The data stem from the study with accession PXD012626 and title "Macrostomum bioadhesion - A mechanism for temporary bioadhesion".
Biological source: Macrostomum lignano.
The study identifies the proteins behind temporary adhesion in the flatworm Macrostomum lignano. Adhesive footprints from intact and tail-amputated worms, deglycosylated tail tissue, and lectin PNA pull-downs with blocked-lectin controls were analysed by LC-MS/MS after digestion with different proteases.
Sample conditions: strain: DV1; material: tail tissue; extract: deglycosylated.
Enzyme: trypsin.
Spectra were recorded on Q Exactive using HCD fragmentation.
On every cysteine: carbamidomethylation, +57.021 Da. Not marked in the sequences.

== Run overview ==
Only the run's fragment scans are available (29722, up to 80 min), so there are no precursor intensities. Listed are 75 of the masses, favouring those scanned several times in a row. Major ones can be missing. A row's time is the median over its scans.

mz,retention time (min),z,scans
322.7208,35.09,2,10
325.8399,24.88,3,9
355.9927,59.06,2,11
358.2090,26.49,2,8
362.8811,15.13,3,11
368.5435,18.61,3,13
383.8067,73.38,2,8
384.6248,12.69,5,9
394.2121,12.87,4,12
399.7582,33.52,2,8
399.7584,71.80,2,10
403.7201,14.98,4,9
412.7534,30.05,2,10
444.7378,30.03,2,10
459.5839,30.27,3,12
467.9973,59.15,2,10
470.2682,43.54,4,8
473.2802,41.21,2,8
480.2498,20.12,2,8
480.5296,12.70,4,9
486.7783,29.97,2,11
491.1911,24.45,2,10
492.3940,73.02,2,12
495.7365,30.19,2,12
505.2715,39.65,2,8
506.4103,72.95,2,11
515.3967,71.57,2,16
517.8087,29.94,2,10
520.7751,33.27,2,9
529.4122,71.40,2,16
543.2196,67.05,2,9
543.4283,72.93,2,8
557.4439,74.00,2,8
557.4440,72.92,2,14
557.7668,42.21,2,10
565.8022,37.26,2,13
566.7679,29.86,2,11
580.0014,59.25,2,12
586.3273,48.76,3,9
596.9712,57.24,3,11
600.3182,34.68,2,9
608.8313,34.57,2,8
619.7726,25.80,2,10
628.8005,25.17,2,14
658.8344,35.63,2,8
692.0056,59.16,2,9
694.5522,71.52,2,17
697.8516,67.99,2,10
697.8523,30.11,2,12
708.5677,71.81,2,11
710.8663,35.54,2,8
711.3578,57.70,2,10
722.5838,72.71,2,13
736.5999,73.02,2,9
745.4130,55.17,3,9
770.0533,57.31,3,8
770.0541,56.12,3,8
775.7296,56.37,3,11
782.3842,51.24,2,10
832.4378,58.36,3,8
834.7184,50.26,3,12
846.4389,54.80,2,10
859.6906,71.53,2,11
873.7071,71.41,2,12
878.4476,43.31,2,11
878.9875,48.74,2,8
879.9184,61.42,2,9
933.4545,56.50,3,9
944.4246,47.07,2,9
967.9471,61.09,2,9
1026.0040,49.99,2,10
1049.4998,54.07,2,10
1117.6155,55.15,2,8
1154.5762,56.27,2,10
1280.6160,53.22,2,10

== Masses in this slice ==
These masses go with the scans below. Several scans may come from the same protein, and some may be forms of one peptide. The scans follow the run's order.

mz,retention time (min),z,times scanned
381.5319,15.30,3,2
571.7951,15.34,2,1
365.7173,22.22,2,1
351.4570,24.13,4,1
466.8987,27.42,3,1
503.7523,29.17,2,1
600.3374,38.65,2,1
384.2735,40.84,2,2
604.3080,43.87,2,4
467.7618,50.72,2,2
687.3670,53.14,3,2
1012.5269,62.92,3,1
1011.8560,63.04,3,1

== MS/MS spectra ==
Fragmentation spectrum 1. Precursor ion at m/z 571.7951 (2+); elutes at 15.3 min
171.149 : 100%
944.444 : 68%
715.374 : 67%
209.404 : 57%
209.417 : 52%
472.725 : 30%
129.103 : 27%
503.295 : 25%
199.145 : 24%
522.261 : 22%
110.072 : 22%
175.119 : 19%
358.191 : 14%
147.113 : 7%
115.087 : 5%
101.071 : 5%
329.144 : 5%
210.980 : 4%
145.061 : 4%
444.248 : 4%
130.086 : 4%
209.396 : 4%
Annotated peaks: y1 175.119, y4 503.295, y6 715.374, y6++ 358.191, y9 944.444, y9++ 472.725, y10++ 522.261, b2 199.145, a2 171.149, int VGGD 329.144
Matches:
* VVGGDPDKAER - 0.99
Protein: Uncharacterized protein (BOX15_Mlig023123g1, A0A267EGB1)

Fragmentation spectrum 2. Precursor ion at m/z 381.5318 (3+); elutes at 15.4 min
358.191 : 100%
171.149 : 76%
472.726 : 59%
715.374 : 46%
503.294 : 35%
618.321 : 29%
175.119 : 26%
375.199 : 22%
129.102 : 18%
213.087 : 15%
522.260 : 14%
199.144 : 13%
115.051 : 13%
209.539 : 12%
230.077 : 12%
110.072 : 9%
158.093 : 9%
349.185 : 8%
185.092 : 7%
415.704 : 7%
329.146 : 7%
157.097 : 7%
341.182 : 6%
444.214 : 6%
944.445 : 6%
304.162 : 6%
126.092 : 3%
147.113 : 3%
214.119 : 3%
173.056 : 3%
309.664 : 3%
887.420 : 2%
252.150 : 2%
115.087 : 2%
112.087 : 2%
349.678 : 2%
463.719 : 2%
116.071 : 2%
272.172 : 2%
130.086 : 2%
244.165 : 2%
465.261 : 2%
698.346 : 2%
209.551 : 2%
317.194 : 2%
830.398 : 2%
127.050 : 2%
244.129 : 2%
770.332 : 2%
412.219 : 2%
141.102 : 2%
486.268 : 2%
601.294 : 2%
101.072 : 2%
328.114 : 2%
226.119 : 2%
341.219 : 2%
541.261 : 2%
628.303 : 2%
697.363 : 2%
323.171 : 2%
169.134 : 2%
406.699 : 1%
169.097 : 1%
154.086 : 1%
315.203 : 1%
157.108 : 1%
Same neutral mass as scan 1, in a different charge state and at about the same time. Shared peaks include scan 1's b2, y1, y4, y6, y6++, y9, y9++ and y10++.
Annotated peaks: y1 175.119, y2 304.162, y3 375.199, y4 503.294, y4++ 252.150, y5 618.321, y5++ 309.664, y6 715.374, y6++ 358.191, y7 830.398, y7++ 415.704, y8 887.420, y8++ 444.214, y9 944.445, y9++ 472.726, y10++ 522.260, b2 199.144, y1-H2O 157.108, y1-NH3 158.093, y4-NH3 486.268, y5-NH3 601.294, y6-H2O 697.363, y6-NH3 698.346, y6-H2O++ 349.185, y6-NH3++ 349.678, y7-H2O++ 406.699, y9-H2O++ 463.719, a2 171.149, int GG 115.051, int VG-CO 129.102, int VG 157.097, int GD 173.056, int DP-CO 185.092, int DP 213.087, int VGG 214.119, int GGD 230.077, int DK 244.129, int DPD 328.114, int VGGD 329.146, int PDK 341.182, int PDKA 412.219, int PDKAE 541.261, imm R-NH3 112.087
Matches:
* VVGGDPDKAER - 0.99
Protein: Uncharacterized protein (BOX15_Mlig023123g1, A0A267EGB1)

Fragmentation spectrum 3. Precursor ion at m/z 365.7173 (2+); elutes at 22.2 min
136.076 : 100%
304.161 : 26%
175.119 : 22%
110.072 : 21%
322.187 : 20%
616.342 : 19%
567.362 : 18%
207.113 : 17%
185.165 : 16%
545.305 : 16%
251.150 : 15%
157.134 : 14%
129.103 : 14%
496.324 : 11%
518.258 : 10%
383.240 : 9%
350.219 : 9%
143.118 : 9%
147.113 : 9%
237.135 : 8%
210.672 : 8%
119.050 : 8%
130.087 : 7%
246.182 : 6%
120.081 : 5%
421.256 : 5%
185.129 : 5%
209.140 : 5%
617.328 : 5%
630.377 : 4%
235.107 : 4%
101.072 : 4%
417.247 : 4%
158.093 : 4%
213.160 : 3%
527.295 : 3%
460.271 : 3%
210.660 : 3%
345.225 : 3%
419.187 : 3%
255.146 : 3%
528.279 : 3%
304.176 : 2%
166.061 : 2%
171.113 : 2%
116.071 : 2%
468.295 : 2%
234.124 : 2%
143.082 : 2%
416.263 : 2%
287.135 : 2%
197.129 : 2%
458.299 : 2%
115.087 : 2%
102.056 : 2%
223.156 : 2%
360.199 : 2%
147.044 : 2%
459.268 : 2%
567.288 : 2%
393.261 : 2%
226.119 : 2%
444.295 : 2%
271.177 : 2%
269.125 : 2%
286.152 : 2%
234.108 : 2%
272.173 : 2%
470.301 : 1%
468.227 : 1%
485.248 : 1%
Annotated peaks: none made
Matches: no peptide assigned

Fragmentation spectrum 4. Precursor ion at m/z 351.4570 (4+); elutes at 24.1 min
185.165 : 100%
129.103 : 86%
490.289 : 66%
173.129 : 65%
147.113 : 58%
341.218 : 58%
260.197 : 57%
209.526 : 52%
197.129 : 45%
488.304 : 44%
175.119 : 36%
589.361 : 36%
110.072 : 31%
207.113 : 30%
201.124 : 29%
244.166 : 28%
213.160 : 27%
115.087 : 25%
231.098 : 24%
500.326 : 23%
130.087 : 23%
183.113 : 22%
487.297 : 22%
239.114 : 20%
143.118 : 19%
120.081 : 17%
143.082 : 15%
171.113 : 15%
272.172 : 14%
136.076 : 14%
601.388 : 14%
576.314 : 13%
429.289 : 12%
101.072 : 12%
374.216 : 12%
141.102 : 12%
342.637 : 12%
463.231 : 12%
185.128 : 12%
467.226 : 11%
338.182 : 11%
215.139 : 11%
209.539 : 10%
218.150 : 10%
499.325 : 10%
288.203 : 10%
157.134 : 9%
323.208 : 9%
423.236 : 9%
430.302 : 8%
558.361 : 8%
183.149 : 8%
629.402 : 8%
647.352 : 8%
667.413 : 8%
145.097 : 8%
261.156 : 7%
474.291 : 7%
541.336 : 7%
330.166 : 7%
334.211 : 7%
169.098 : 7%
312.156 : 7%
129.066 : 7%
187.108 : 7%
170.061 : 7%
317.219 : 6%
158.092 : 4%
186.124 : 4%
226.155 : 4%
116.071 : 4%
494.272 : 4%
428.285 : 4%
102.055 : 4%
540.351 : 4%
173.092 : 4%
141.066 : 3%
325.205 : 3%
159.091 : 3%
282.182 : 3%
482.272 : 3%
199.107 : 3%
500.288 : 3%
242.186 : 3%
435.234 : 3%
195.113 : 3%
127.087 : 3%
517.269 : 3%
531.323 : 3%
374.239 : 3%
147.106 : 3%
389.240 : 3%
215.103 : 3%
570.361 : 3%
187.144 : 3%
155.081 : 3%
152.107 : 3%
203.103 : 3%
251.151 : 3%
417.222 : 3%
Annotated peaks: y1 147.113, y2 244.166, y3 341.218, y3++ 171.113, y5 570.361, y6 667.413, y6++ 334.211, y1-H2O 129.103, y1-NH3 130.087, y2-H2O 226.155, y3-H2O 323.208, y6-H2O++ 325.205, b4-H2O 463.231, b5-H2O 576.314, b6-H2O 647.352, a1 102.055, a2 215.139, imm H 110.072
Matches:
* ELTHLAAPTKPPK - 0.85
* none of these - 0.15
Protein: Uncharacterized protein (BOX15_Mlig023123g1, A0A267EGB1)

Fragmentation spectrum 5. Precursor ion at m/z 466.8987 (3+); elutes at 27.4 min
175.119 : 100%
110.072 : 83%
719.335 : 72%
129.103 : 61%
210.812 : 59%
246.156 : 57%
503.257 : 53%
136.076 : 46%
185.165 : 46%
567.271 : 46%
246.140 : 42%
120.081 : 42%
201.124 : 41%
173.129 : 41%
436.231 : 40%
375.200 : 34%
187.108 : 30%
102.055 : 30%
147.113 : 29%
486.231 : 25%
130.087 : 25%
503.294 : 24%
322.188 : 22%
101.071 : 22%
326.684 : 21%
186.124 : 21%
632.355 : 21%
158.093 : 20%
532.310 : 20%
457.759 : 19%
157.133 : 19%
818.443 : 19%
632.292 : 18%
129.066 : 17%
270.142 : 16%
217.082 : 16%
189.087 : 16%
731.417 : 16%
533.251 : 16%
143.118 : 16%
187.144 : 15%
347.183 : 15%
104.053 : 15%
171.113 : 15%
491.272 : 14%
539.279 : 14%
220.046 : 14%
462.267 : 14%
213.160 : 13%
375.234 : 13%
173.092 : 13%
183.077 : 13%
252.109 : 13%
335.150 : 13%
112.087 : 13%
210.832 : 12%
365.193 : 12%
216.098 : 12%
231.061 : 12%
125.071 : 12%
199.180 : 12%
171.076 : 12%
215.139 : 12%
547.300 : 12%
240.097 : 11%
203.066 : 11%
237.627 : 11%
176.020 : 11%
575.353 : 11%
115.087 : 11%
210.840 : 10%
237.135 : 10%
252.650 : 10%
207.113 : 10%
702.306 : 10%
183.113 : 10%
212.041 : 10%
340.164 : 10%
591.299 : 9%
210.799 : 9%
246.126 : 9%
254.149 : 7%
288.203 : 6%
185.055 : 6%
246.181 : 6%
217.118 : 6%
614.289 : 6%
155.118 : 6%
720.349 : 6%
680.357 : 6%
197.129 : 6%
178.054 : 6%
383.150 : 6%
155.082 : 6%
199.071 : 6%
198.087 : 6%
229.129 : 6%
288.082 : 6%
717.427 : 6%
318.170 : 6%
Annotated peaks: y1 175.119, y2 246.156, y3 375.200, y4 503.257, y6 719.335, b3 322.188, b4 436.231, b5 567.271, b6 680.357, y1-NH3 158.093, y2-NH3 229.129, y4-NH3 486.231, y5-H2O 614.289, y6-NH3 702.306, a2 157.133, a5 539.279, int LHN 365.193, int HNM 383.150, imm Q 101.071, imm E 102.055, imm M 104.053, imm H 110.072, imm R-NH3 112.087
Matches:
* ALHNMLSEQEAR - 0.99
Protein: Uncharacterized protein (BOX15_Mlig023123g1, A0A267EGB1)

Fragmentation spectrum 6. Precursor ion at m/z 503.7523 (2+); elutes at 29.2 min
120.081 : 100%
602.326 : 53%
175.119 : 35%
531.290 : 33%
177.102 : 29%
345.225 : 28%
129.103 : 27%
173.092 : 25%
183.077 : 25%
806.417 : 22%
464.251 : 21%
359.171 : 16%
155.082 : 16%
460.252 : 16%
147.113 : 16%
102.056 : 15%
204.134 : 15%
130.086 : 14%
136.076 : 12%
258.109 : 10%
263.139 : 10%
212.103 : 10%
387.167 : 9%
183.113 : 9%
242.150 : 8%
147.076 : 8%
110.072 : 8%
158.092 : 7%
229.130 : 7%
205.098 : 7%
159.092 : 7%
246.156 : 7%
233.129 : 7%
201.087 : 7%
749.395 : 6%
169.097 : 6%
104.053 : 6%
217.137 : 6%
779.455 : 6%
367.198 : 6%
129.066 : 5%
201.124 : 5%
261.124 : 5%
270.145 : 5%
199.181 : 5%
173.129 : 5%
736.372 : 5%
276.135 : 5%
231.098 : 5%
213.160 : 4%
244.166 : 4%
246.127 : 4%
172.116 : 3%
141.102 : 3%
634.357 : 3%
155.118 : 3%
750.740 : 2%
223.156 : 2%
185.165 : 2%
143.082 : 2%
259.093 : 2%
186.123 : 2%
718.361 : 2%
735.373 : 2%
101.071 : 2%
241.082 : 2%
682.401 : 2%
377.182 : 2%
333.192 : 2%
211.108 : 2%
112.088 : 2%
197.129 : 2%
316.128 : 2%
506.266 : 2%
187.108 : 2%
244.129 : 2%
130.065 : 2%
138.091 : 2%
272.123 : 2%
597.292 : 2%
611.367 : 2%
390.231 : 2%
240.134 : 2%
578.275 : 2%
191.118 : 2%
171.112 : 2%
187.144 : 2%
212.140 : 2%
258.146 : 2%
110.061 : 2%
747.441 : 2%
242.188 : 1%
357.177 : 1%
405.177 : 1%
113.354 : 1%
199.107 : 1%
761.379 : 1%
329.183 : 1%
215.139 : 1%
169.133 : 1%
Annotated peaks: y1 175.119, y2 246.156, y3 345.225, y4 460.252, y5 531.290, y6 602.326, y7 749.395, y8 806.417, b2 201.087, b3 258.109, b4 405.177, y1-NH3 158.092, y2-NH3 229.130, b2-H2O 183.077, b4-H2O 387.167, a1 102.056, a2 173.092, a4 377.182, int AG-CO 101.071, int AG 129.066, int AA 143.082, int VA 171.112, int GF-CO 177.102, int GF 205.098, int AGF 276.135, int AADV 357.177, imm R-NH3 112.088, imm F 120.081
Matches:
* EAGFAADVAR - 0.99
Protein: F-actin-capping protein subunit alpha (A0A1I8HJ05)

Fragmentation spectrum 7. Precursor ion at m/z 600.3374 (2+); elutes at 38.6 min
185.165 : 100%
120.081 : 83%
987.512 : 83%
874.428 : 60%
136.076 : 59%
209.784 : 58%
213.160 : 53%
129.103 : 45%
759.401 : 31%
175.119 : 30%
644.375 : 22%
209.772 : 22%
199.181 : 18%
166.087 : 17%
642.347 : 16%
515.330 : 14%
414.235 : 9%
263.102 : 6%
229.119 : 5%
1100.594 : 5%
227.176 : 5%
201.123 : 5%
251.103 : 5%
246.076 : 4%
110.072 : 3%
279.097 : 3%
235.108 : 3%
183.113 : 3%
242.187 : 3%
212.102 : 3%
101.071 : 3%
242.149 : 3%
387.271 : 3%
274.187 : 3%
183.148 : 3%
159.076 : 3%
Annotated peaks: y1 175.119, y2 274.187, y3 387.271, y4 515.330, y5 644.375, y6 759.401, y7 874.428, y8 987.512, y9 1100.594, b2 213.160, a2 185.165, int LL-CO 199.181, int LD-CO 201.123, int LL 227.176, int LD 229.119, int QI 242.149, imm Q 101.071
Matches:
* VLLDDEQIVR - 0.99
Protein: F-actin-capping protein subunit alpha (A0A1I8HJ05)

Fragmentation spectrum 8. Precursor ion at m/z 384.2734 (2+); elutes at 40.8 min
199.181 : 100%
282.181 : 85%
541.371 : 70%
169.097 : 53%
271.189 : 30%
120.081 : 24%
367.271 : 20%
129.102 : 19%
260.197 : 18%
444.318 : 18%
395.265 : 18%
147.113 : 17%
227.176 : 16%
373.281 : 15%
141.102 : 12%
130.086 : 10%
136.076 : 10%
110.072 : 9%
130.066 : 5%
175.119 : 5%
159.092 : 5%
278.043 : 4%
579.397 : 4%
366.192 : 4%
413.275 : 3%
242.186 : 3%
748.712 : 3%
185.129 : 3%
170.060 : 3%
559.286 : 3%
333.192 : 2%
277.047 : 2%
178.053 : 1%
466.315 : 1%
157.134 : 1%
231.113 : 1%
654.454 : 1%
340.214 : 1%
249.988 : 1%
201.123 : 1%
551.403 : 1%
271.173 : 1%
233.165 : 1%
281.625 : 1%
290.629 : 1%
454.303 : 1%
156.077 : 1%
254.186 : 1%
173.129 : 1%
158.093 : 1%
Annotated peaks: y1 147.113, y2 260.197, y3 373.281, y4 444.318, y5 541.371, y5++ 271.189, y6 654.454, b2 227.176, b4 395.265, y1-H2O 129.102, y1-NH3 130.086, y2-H2O 242.186, a2 199.181, a4 367.271, int PA-CO 141.102, int AL-CO 157.134, int PA 169.097, int AL 185.129, int LPA 282.181
Matches:
* LLPALIK - 0.95
Protein: F-actin-capping protein subunit alpha (A0A1I8HJ05)

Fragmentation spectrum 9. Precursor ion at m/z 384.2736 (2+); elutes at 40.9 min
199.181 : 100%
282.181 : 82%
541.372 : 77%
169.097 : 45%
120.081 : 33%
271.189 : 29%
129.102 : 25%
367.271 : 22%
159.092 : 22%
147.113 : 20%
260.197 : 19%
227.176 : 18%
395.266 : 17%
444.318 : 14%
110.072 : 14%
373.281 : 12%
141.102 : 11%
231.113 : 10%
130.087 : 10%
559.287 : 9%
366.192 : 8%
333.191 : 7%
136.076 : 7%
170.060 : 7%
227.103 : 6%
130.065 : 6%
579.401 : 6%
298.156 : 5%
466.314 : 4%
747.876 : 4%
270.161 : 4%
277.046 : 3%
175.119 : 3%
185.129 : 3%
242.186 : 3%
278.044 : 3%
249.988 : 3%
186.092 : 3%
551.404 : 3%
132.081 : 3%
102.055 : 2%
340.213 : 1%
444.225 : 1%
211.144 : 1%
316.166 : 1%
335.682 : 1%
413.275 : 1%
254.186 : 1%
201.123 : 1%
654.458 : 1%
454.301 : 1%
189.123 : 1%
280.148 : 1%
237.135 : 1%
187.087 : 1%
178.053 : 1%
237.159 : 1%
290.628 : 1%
The same precursor as scan 8 and at about the same time. Recurring here: scan 8's b4, y1, y2, y3, y4, y5, y5++ and y6.
Annotated peaks: y1 147.113, y2 260.197, y3 373.281, y4 444.318, y5 541.372, y5++ 271.189, y6 654.458, b2 227.176, b4 395.266, y1-H2O 129.102, y1-NH3 130.087, y2-H2O 242.186, a2 199.181, a4 367.271, int PA-CO 141.102, int PA 169.097, int AL 185.129, int LP 211.144, int LPA 282.181
Matches:
* LLPALIK - 0.95
Protein: F-actin-capping protein subunit alpha (A0A1I8HJ05)

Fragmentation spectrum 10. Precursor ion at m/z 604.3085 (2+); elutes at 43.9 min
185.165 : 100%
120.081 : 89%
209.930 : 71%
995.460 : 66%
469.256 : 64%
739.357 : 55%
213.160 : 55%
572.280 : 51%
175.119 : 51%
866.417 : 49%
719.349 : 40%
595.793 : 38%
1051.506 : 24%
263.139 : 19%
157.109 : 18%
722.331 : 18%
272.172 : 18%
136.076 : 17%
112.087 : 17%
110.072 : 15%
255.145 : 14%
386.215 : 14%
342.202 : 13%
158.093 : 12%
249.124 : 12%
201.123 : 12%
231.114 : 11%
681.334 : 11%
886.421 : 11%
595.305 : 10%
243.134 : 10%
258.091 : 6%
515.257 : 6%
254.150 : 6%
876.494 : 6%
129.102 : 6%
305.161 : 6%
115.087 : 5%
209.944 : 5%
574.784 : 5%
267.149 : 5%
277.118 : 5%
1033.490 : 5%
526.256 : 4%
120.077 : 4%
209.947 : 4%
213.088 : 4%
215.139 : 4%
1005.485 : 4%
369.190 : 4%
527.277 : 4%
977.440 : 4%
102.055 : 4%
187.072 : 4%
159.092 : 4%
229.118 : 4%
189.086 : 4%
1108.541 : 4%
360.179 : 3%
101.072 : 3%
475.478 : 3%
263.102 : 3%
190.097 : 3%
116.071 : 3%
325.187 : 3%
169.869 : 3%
Annotated peaks: y1 175.119, y2 272.172, y3 386.215, y4 515.257, y5 572.280, y6 719.349, y6++ 360.179, y7 866.417, y8 995.460, y9 1108.541, b2 213.160, b3 342.202, y1-H2O 157.109, y1-NH3 158.093, y2-NH3 255.145, y3-NH3 369.190, y8-H2O 977.440, a2 185.165, precursor-H2O++ 595.305, precursor-NH3++ 595.793, int GE 187.072, int IE-CO 215.139, int IE 243.134, int EF-CO 249.124, int EF 277.118, imm E 102.055, imm R-NH3 112.087, imm F 120.081
Matches:
* VIEFFGENPR - 0.99
Protein: Uncharacterized protein (BOX15_Mlig023123g1, A0A267EGB1)
Further peaks fit a co-eluting peptide: RPCIPDFFR, charge 2, m/z 604.31; its peaks: y3 469.256, b4 527.277, y5 681.334, b6 739.357, b7 886.421, b8 1033.490, y8 1051.506

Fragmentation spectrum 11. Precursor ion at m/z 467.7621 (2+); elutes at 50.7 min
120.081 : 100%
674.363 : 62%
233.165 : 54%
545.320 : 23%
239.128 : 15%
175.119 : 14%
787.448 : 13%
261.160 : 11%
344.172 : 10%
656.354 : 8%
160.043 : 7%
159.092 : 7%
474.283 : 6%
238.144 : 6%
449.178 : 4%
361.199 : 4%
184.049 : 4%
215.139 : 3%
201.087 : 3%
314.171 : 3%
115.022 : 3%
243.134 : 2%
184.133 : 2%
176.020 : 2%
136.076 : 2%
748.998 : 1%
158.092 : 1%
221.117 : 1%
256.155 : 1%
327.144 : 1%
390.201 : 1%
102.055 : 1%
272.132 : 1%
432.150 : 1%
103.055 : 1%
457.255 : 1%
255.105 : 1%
Annotated peaks: y1 175.119, y2 361.199, y3 474.283, y4 545.320, y5 674.363, y6 787.448, b2 261.160, b3 390.201, y1-NH3 158.092, y2-NH3 344.172, y3-NH3 457.255, y5-H2O 656.354, a2 233.165, int EA 201.087, int LE-CO 215.139, int LE 243.134, int LEA 314.171, imm E 102.055, imm F 120.081, imm W 159.092
Matches:
* FLEALWR - 0.99
Protein: Uncharacterized protein (BOX15_Mlig023123g1, A0A267EGB1)

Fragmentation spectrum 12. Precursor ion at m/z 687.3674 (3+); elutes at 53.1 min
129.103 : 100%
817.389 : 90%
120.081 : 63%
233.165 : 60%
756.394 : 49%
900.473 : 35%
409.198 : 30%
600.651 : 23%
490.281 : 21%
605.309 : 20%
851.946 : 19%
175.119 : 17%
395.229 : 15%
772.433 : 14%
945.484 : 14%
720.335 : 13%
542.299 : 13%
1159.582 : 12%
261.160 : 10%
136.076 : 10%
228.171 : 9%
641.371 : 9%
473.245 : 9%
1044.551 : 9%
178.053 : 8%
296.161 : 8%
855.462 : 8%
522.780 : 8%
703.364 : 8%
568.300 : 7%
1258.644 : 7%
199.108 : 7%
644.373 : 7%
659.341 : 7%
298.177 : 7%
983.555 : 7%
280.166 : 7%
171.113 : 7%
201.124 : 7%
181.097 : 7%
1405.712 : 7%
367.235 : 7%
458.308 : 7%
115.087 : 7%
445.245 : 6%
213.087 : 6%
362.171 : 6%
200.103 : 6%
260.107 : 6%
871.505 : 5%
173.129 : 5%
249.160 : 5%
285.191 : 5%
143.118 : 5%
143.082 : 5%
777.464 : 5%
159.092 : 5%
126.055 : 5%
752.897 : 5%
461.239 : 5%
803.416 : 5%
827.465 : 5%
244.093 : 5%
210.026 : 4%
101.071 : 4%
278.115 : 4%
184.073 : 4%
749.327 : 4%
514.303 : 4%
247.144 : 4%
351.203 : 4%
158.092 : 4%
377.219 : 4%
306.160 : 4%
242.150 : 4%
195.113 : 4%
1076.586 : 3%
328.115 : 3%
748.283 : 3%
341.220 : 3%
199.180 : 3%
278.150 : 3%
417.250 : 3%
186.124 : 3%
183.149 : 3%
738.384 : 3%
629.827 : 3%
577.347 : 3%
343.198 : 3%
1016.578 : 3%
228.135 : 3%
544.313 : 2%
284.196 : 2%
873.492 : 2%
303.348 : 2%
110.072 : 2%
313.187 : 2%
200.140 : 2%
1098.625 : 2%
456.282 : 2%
Annotated peaks: y1 175.119, y2 306.160, y4 490.281, y5 605.309, y6 720.335, y7 817.389, y7++ 409.198, y8 945.484, y8++ 473.245, y9 1044.551, y9++ 522.780, y10 1159.582, y11 1258.644, y11++ 629.827, y12 1405.712, y12++ 703.364, y13++ 752.897, y14++ 803.416, y15++ 851.946, y15+++ 568.300, y16++ 900.473, y16+++ 600.651, b2 261.160, y1-NH3 158.092, a2 233.165, int PT-CO 171.113, int TV-CO 173.129, int PT-H2O 181.097, int PP 195.113, int PT 199.108, int TV 201.124, int PD 213.087, int VK 228.171, int VF 247.144, int PPT-H2O 278.150, int PTV-H2O 280.166, int PPT 296.161, int PTV 298.177, int PDD 328.115, int DVK 343.198, int FVD 362.171, int PPTV 395.229, int PTVF 445.245, int VFVD 461.239, int PPTVF 542.299, int PTVFV 544.313, int PPTVFV 641.371, int PTVFVD 659.341, imm F 120.081
Matches:
* FIPPTVFVDVKPDDALMR - 0.99
Protein: Uncharacterized protein (BOX15_Mlig023123g1, A0A267EGB1)

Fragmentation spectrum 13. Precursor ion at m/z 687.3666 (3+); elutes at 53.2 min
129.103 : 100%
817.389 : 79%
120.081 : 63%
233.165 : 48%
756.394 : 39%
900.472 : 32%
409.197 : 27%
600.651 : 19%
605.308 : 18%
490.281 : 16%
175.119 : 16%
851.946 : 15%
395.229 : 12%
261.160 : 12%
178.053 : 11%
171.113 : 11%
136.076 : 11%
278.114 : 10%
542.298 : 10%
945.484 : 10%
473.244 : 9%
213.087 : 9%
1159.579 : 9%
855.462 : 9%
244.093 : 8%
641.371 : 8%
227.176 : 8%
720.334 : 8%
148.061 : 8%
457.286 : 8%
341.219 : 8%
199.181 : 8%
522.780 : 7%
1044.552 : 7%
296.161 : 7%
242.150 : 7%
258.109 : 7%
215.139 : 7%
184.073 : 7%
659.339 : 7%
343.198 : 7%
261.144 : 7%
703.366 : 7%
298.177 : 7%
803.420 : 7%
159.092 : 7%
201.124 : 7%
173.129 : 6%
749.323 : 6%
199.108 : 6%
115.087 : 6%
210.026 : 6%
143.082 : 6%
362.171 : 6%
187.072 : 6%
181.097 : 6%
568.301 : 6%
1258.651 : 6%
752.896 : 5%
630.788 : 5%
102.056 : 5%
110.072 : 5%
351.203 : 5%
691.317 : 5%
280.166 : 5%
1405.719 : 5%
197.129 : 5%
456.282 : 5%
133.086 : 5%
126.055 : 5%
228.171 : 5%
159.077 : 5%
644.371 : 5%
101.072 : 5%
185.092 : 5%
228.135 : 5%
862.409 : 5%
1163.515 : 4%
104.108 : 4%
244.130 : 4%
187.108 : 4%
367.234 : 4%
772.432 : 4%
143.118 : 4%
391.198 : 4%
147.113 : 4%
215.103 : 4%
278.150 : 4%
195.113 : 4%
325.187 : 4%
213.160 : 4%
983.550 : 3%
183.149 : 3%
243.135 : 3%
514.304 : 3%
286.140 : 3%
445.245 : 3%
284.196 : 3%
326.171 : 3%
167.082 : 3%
Same precursor as scan 12 and at about the same time. Recurring here: that scan's y12, y12++, y13++, y14++, y15++, y15+++, y16++ and y16+++.
Annotated peaks: y1 175.119, y4 490.281, y5 605.308, y6 720.334, y7 817.389, y7++ 409.197, y8 945.484, y8++ 473.244, y9 1044.552, y9++ 522.780, y10 1159.579, y11 1258.651, y12 1405.719, y12++ 703.366, y13++ 752.896, y14++ 803.420, y15++ 851.946, y15+++ 568.301, y16++ 900.472, y16+++ 600.651, b2 261.160, a2 233.165, int DA-CO 159.077, int PT-CO 171.113, int TV-CO 173.129, int PT-H2O 181.097, int PD-CO 185.092, int DA 187.072, int VD-CO 187.108, int PP 195.113, int PT 199.108, int TV 201.124, int PD 213.087, int VD 215.103, int VK 228.171, int PPT-H2O 278.150, int PTV-H2O 280.166, int PPT 296.161, int PTV 298.177, int DVK 343.198, int FVD 362.171, int PPTV 395.229, int PTVF 445.245, int PPTVF 542.298, int PPTVFV 641.371, int PTVFVD 659.339, imm F 120.081
Matches:
* FIPPTVFVDVKPDDALMR - 0.99
Protein: Uncharacterized protein (BOX15_Mlig023123g1, A0A267EGB1)

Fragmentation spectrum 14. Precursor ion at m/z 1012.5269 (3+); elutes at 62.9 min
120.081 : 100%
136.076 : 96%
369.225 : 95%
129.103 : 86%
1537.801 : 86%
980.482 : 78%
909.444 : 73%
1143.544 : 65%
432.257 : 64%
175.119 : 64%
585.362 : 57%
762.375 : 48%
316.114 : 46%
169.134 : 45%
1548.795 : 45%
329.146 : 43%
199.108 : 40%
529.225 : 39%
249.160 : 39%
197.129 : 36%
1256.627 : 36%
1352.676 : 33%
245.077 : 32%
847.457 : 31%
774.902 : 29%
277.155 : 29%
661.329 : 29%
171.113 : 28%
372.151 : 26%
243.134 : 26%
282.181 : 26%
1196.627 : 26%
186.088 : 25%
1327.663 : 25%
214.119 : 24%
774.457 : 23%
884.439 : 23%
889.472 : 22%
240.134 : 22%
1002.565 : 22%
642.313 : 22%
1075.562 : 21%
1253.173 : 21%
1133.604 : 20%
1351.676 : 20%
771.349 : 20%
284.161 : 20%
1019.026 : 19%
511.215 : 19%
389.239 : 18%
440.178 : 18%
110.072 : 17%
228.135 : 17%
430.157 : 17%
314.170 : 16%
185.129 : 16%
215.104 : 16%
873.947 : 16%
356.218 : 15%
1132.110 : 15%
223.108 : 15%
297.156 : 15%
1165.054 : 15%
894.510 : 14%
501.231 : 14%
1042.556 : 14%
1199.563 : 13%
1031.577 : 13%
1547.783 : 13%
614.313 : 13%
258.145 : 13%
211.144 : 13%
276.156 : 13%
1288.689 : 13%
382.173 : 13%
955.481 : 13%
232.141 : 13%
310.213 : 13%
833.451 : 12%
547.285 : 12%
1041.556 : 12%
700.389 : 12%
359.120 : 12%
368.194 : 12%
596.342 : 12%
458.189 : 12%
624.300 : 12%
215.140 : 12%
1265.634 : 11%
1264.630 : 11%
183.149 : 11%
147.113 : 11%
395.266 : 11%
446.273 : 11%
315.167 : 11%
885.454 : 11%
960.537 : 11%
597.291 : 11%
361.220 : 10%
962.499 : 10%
Annotated peaks: y1 175.119, y3 361.220, y4 432.257, y5 547.285, y6 661.329, y7 762.375, y8 909.444, y9 980.482, y10 1143.544, y11 1256.627, y12 1327.663, y14 1537.801, y15++ 833.451, y19++ 1019.026, y20++ 1075.562, y21++ 1132.110, y22++ 1196.627, y23++ 1253.173, y24++ 1288.689, b3 214.119, b4 329.146, b5 458.189, b6 529.225, b7 642.313, b8 771.349, b9 884.439, b18++ 889.472, b5-H2O 440.178, b6-H2O 511.215, b7-H2O 624.300, a6 501.231, a7 614.313, int PL-CO 183.149, int AI 185.129, int NA 186.088, int PL 211.144, int VD 215.104, int IE-CO 215.140, int IN 228.135, int EK-H2O 240.134, int IE 243.134, int DE 245.077, int LY-CO 249.160, int EK 258.145, int LY 277.155, int PLA 282.181, int GEK-H2O 297.156, int EAI 314.170, int GEK 315.167, int DEA 316.114, int IEL 356.218, int NAGE 372.151, int PLAL 395.266, imm F 120.081, imm Y 136.076
Matches:
* GGVDEAIELINAGEKPLALYAFTNDASVR via the M+2 peak - 0.99
Protein: Uncharacterized protein (BOX15_Mlig023123g1, A0A267EGB1)

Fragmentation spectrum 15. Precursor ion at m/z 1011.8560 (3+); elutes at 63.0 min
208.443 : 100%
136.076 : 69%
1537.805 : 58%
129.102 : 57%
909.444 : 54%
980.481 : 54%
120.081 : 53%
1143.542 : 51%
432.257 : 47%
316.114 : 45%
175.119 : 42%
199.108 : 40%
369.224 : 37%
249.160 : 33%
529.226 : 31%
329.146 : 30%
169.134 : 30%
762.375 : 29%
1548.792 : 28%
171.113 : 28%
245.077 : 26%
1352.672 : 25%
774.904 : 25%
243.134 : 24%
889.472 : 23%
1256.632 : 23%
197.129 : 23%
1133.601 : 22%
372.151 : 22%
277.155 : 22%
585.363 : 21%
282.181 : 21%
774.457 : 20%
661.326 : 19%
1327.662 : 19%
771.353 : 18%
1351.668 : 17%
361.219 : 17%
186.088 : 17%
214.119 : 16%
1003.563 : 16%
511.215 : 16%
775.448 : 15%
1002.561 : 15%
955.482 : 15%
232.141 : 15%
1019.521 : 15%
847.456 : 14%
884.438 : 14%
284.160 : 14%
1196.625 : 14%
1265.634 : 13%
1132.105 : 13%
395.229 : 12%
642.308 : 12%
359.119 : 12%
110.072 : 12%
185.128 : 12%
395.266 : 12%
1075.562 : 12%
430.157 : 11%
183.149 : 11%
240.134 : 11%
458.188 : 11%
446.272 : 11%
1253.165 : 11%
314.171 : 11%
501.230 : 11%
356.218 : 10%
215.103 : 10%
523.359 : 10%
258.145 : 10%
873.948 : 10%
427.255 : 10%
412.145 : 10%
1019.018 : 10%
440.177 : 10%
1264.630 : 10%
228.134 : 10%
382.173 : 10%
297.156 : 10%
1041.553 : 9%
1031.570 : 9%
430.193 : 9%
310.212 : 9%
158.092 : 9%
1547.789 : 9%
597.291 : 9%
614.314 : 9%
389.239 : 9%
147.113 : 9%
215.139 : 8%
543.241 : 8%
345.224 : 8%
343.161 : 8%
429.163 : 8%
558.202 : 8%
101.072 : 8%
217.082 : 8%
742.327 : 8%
Annotated peaks: y1 175.119, y3 361.219, y4 432.257, y6 661.326, y7 762.375, y8 909.444, y9 980.481, y10 1143.542, y11 1256.632, y12 1327.662, y14 1537.805, y19++ 1019.018, y20++ 1075.562, y21++ 1132.105, y22++ 1196.625, y23++ 1253.165, b3 214.119, b4 329.146, b5 458.188, b6 529.226, b7 642.308, b8 771.353, b9 884.438, b18++ 889.472, y1-NH3 158.092, b5-H2O 440.177, b6-H2O 511.215, a5 430.193, a6 501.230, a7 614.314, int ASV-H2O 240.134, int ASV 258.145, int PLA 282.181, int EAI 314.171, int DEA 316.114, int IEL 356.218, int NAGE 372.151, int PLAL 395.266, int AIEL 427.255, imm F 120.081, imm Y 136.076, y19++ isotope 1019.521
Matches:
* GGVDEAIELINAGEKPLALYAFTNDASVR - 0.99
Protein: Uncharacterized protein (BOX15_Mlig023123g1, A0A267EGB1)

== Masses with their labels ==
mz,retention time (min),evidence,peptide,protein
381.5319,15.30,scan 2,VVGGDPDKAER,Uncharacterized protein (A0A267EGB1)
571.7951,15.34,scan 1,VVGGDPDKAER,Uncharacterized protein (A0A267EGB1)
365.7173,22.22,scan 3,not assigned,-
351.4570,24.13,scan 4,ELTHLAAPTKPPK,Uncharacterized protein (A0A267EGB1)
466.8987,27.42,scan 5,ALHNMLSEQEAR,Uncharacterized protein (A0A267EGB1)
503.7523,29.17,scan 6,EAGFAADVAR,F-actin-capping protein subunit alpha (A0A1I8HJ05)
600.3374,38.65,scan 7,VLLDDEQIVR,F-actin-capping protein subunit alpha (A0A1I8HJ05)
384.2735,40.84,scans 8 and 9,LLPALIK,F-actin-capping protein subunit alpha (A0A1I8HJ05)
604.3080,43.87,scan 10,VIEFFGENPR,Uncharacterized protein (A0A267EGB1)
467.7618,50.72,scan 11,FLEALWR,Uncharacterized protein (A0A267EGB1)
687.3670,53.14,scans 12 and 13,FIPPTVFVDVKPDDALMR,Uncharacterized protein (A0A267EGB1)
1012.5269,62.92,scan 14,GGVDEAIELINAGEKPLALYAFTNDASVR via the M+2 peak,Uncharacterized protein (A0A267EGB1)
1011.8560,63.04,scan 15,GGVDEAIELINAGEKPLALYAFTNDASVR,Uncharacterized protein (A0A267EGB1)

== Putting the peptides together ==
- Scans 1, 2, 4, 5, 10, 11, 12, 13, 14 and 15: 7 peptides of Uncharacterized protein (BOX15_Mlig023123g1, A0A267EGB1). These scans cover residues 33-51, 78-90, 269-278, 307-335 and 350-378 of its 481 residues.
- Scans 6, 7, 8 and 9: 3 peptides of F-actin-capping protein subunit alpha (A0A1I8HJ05). These scans cover residues 35-44, 47-53 and 226-235 of its 295 residues.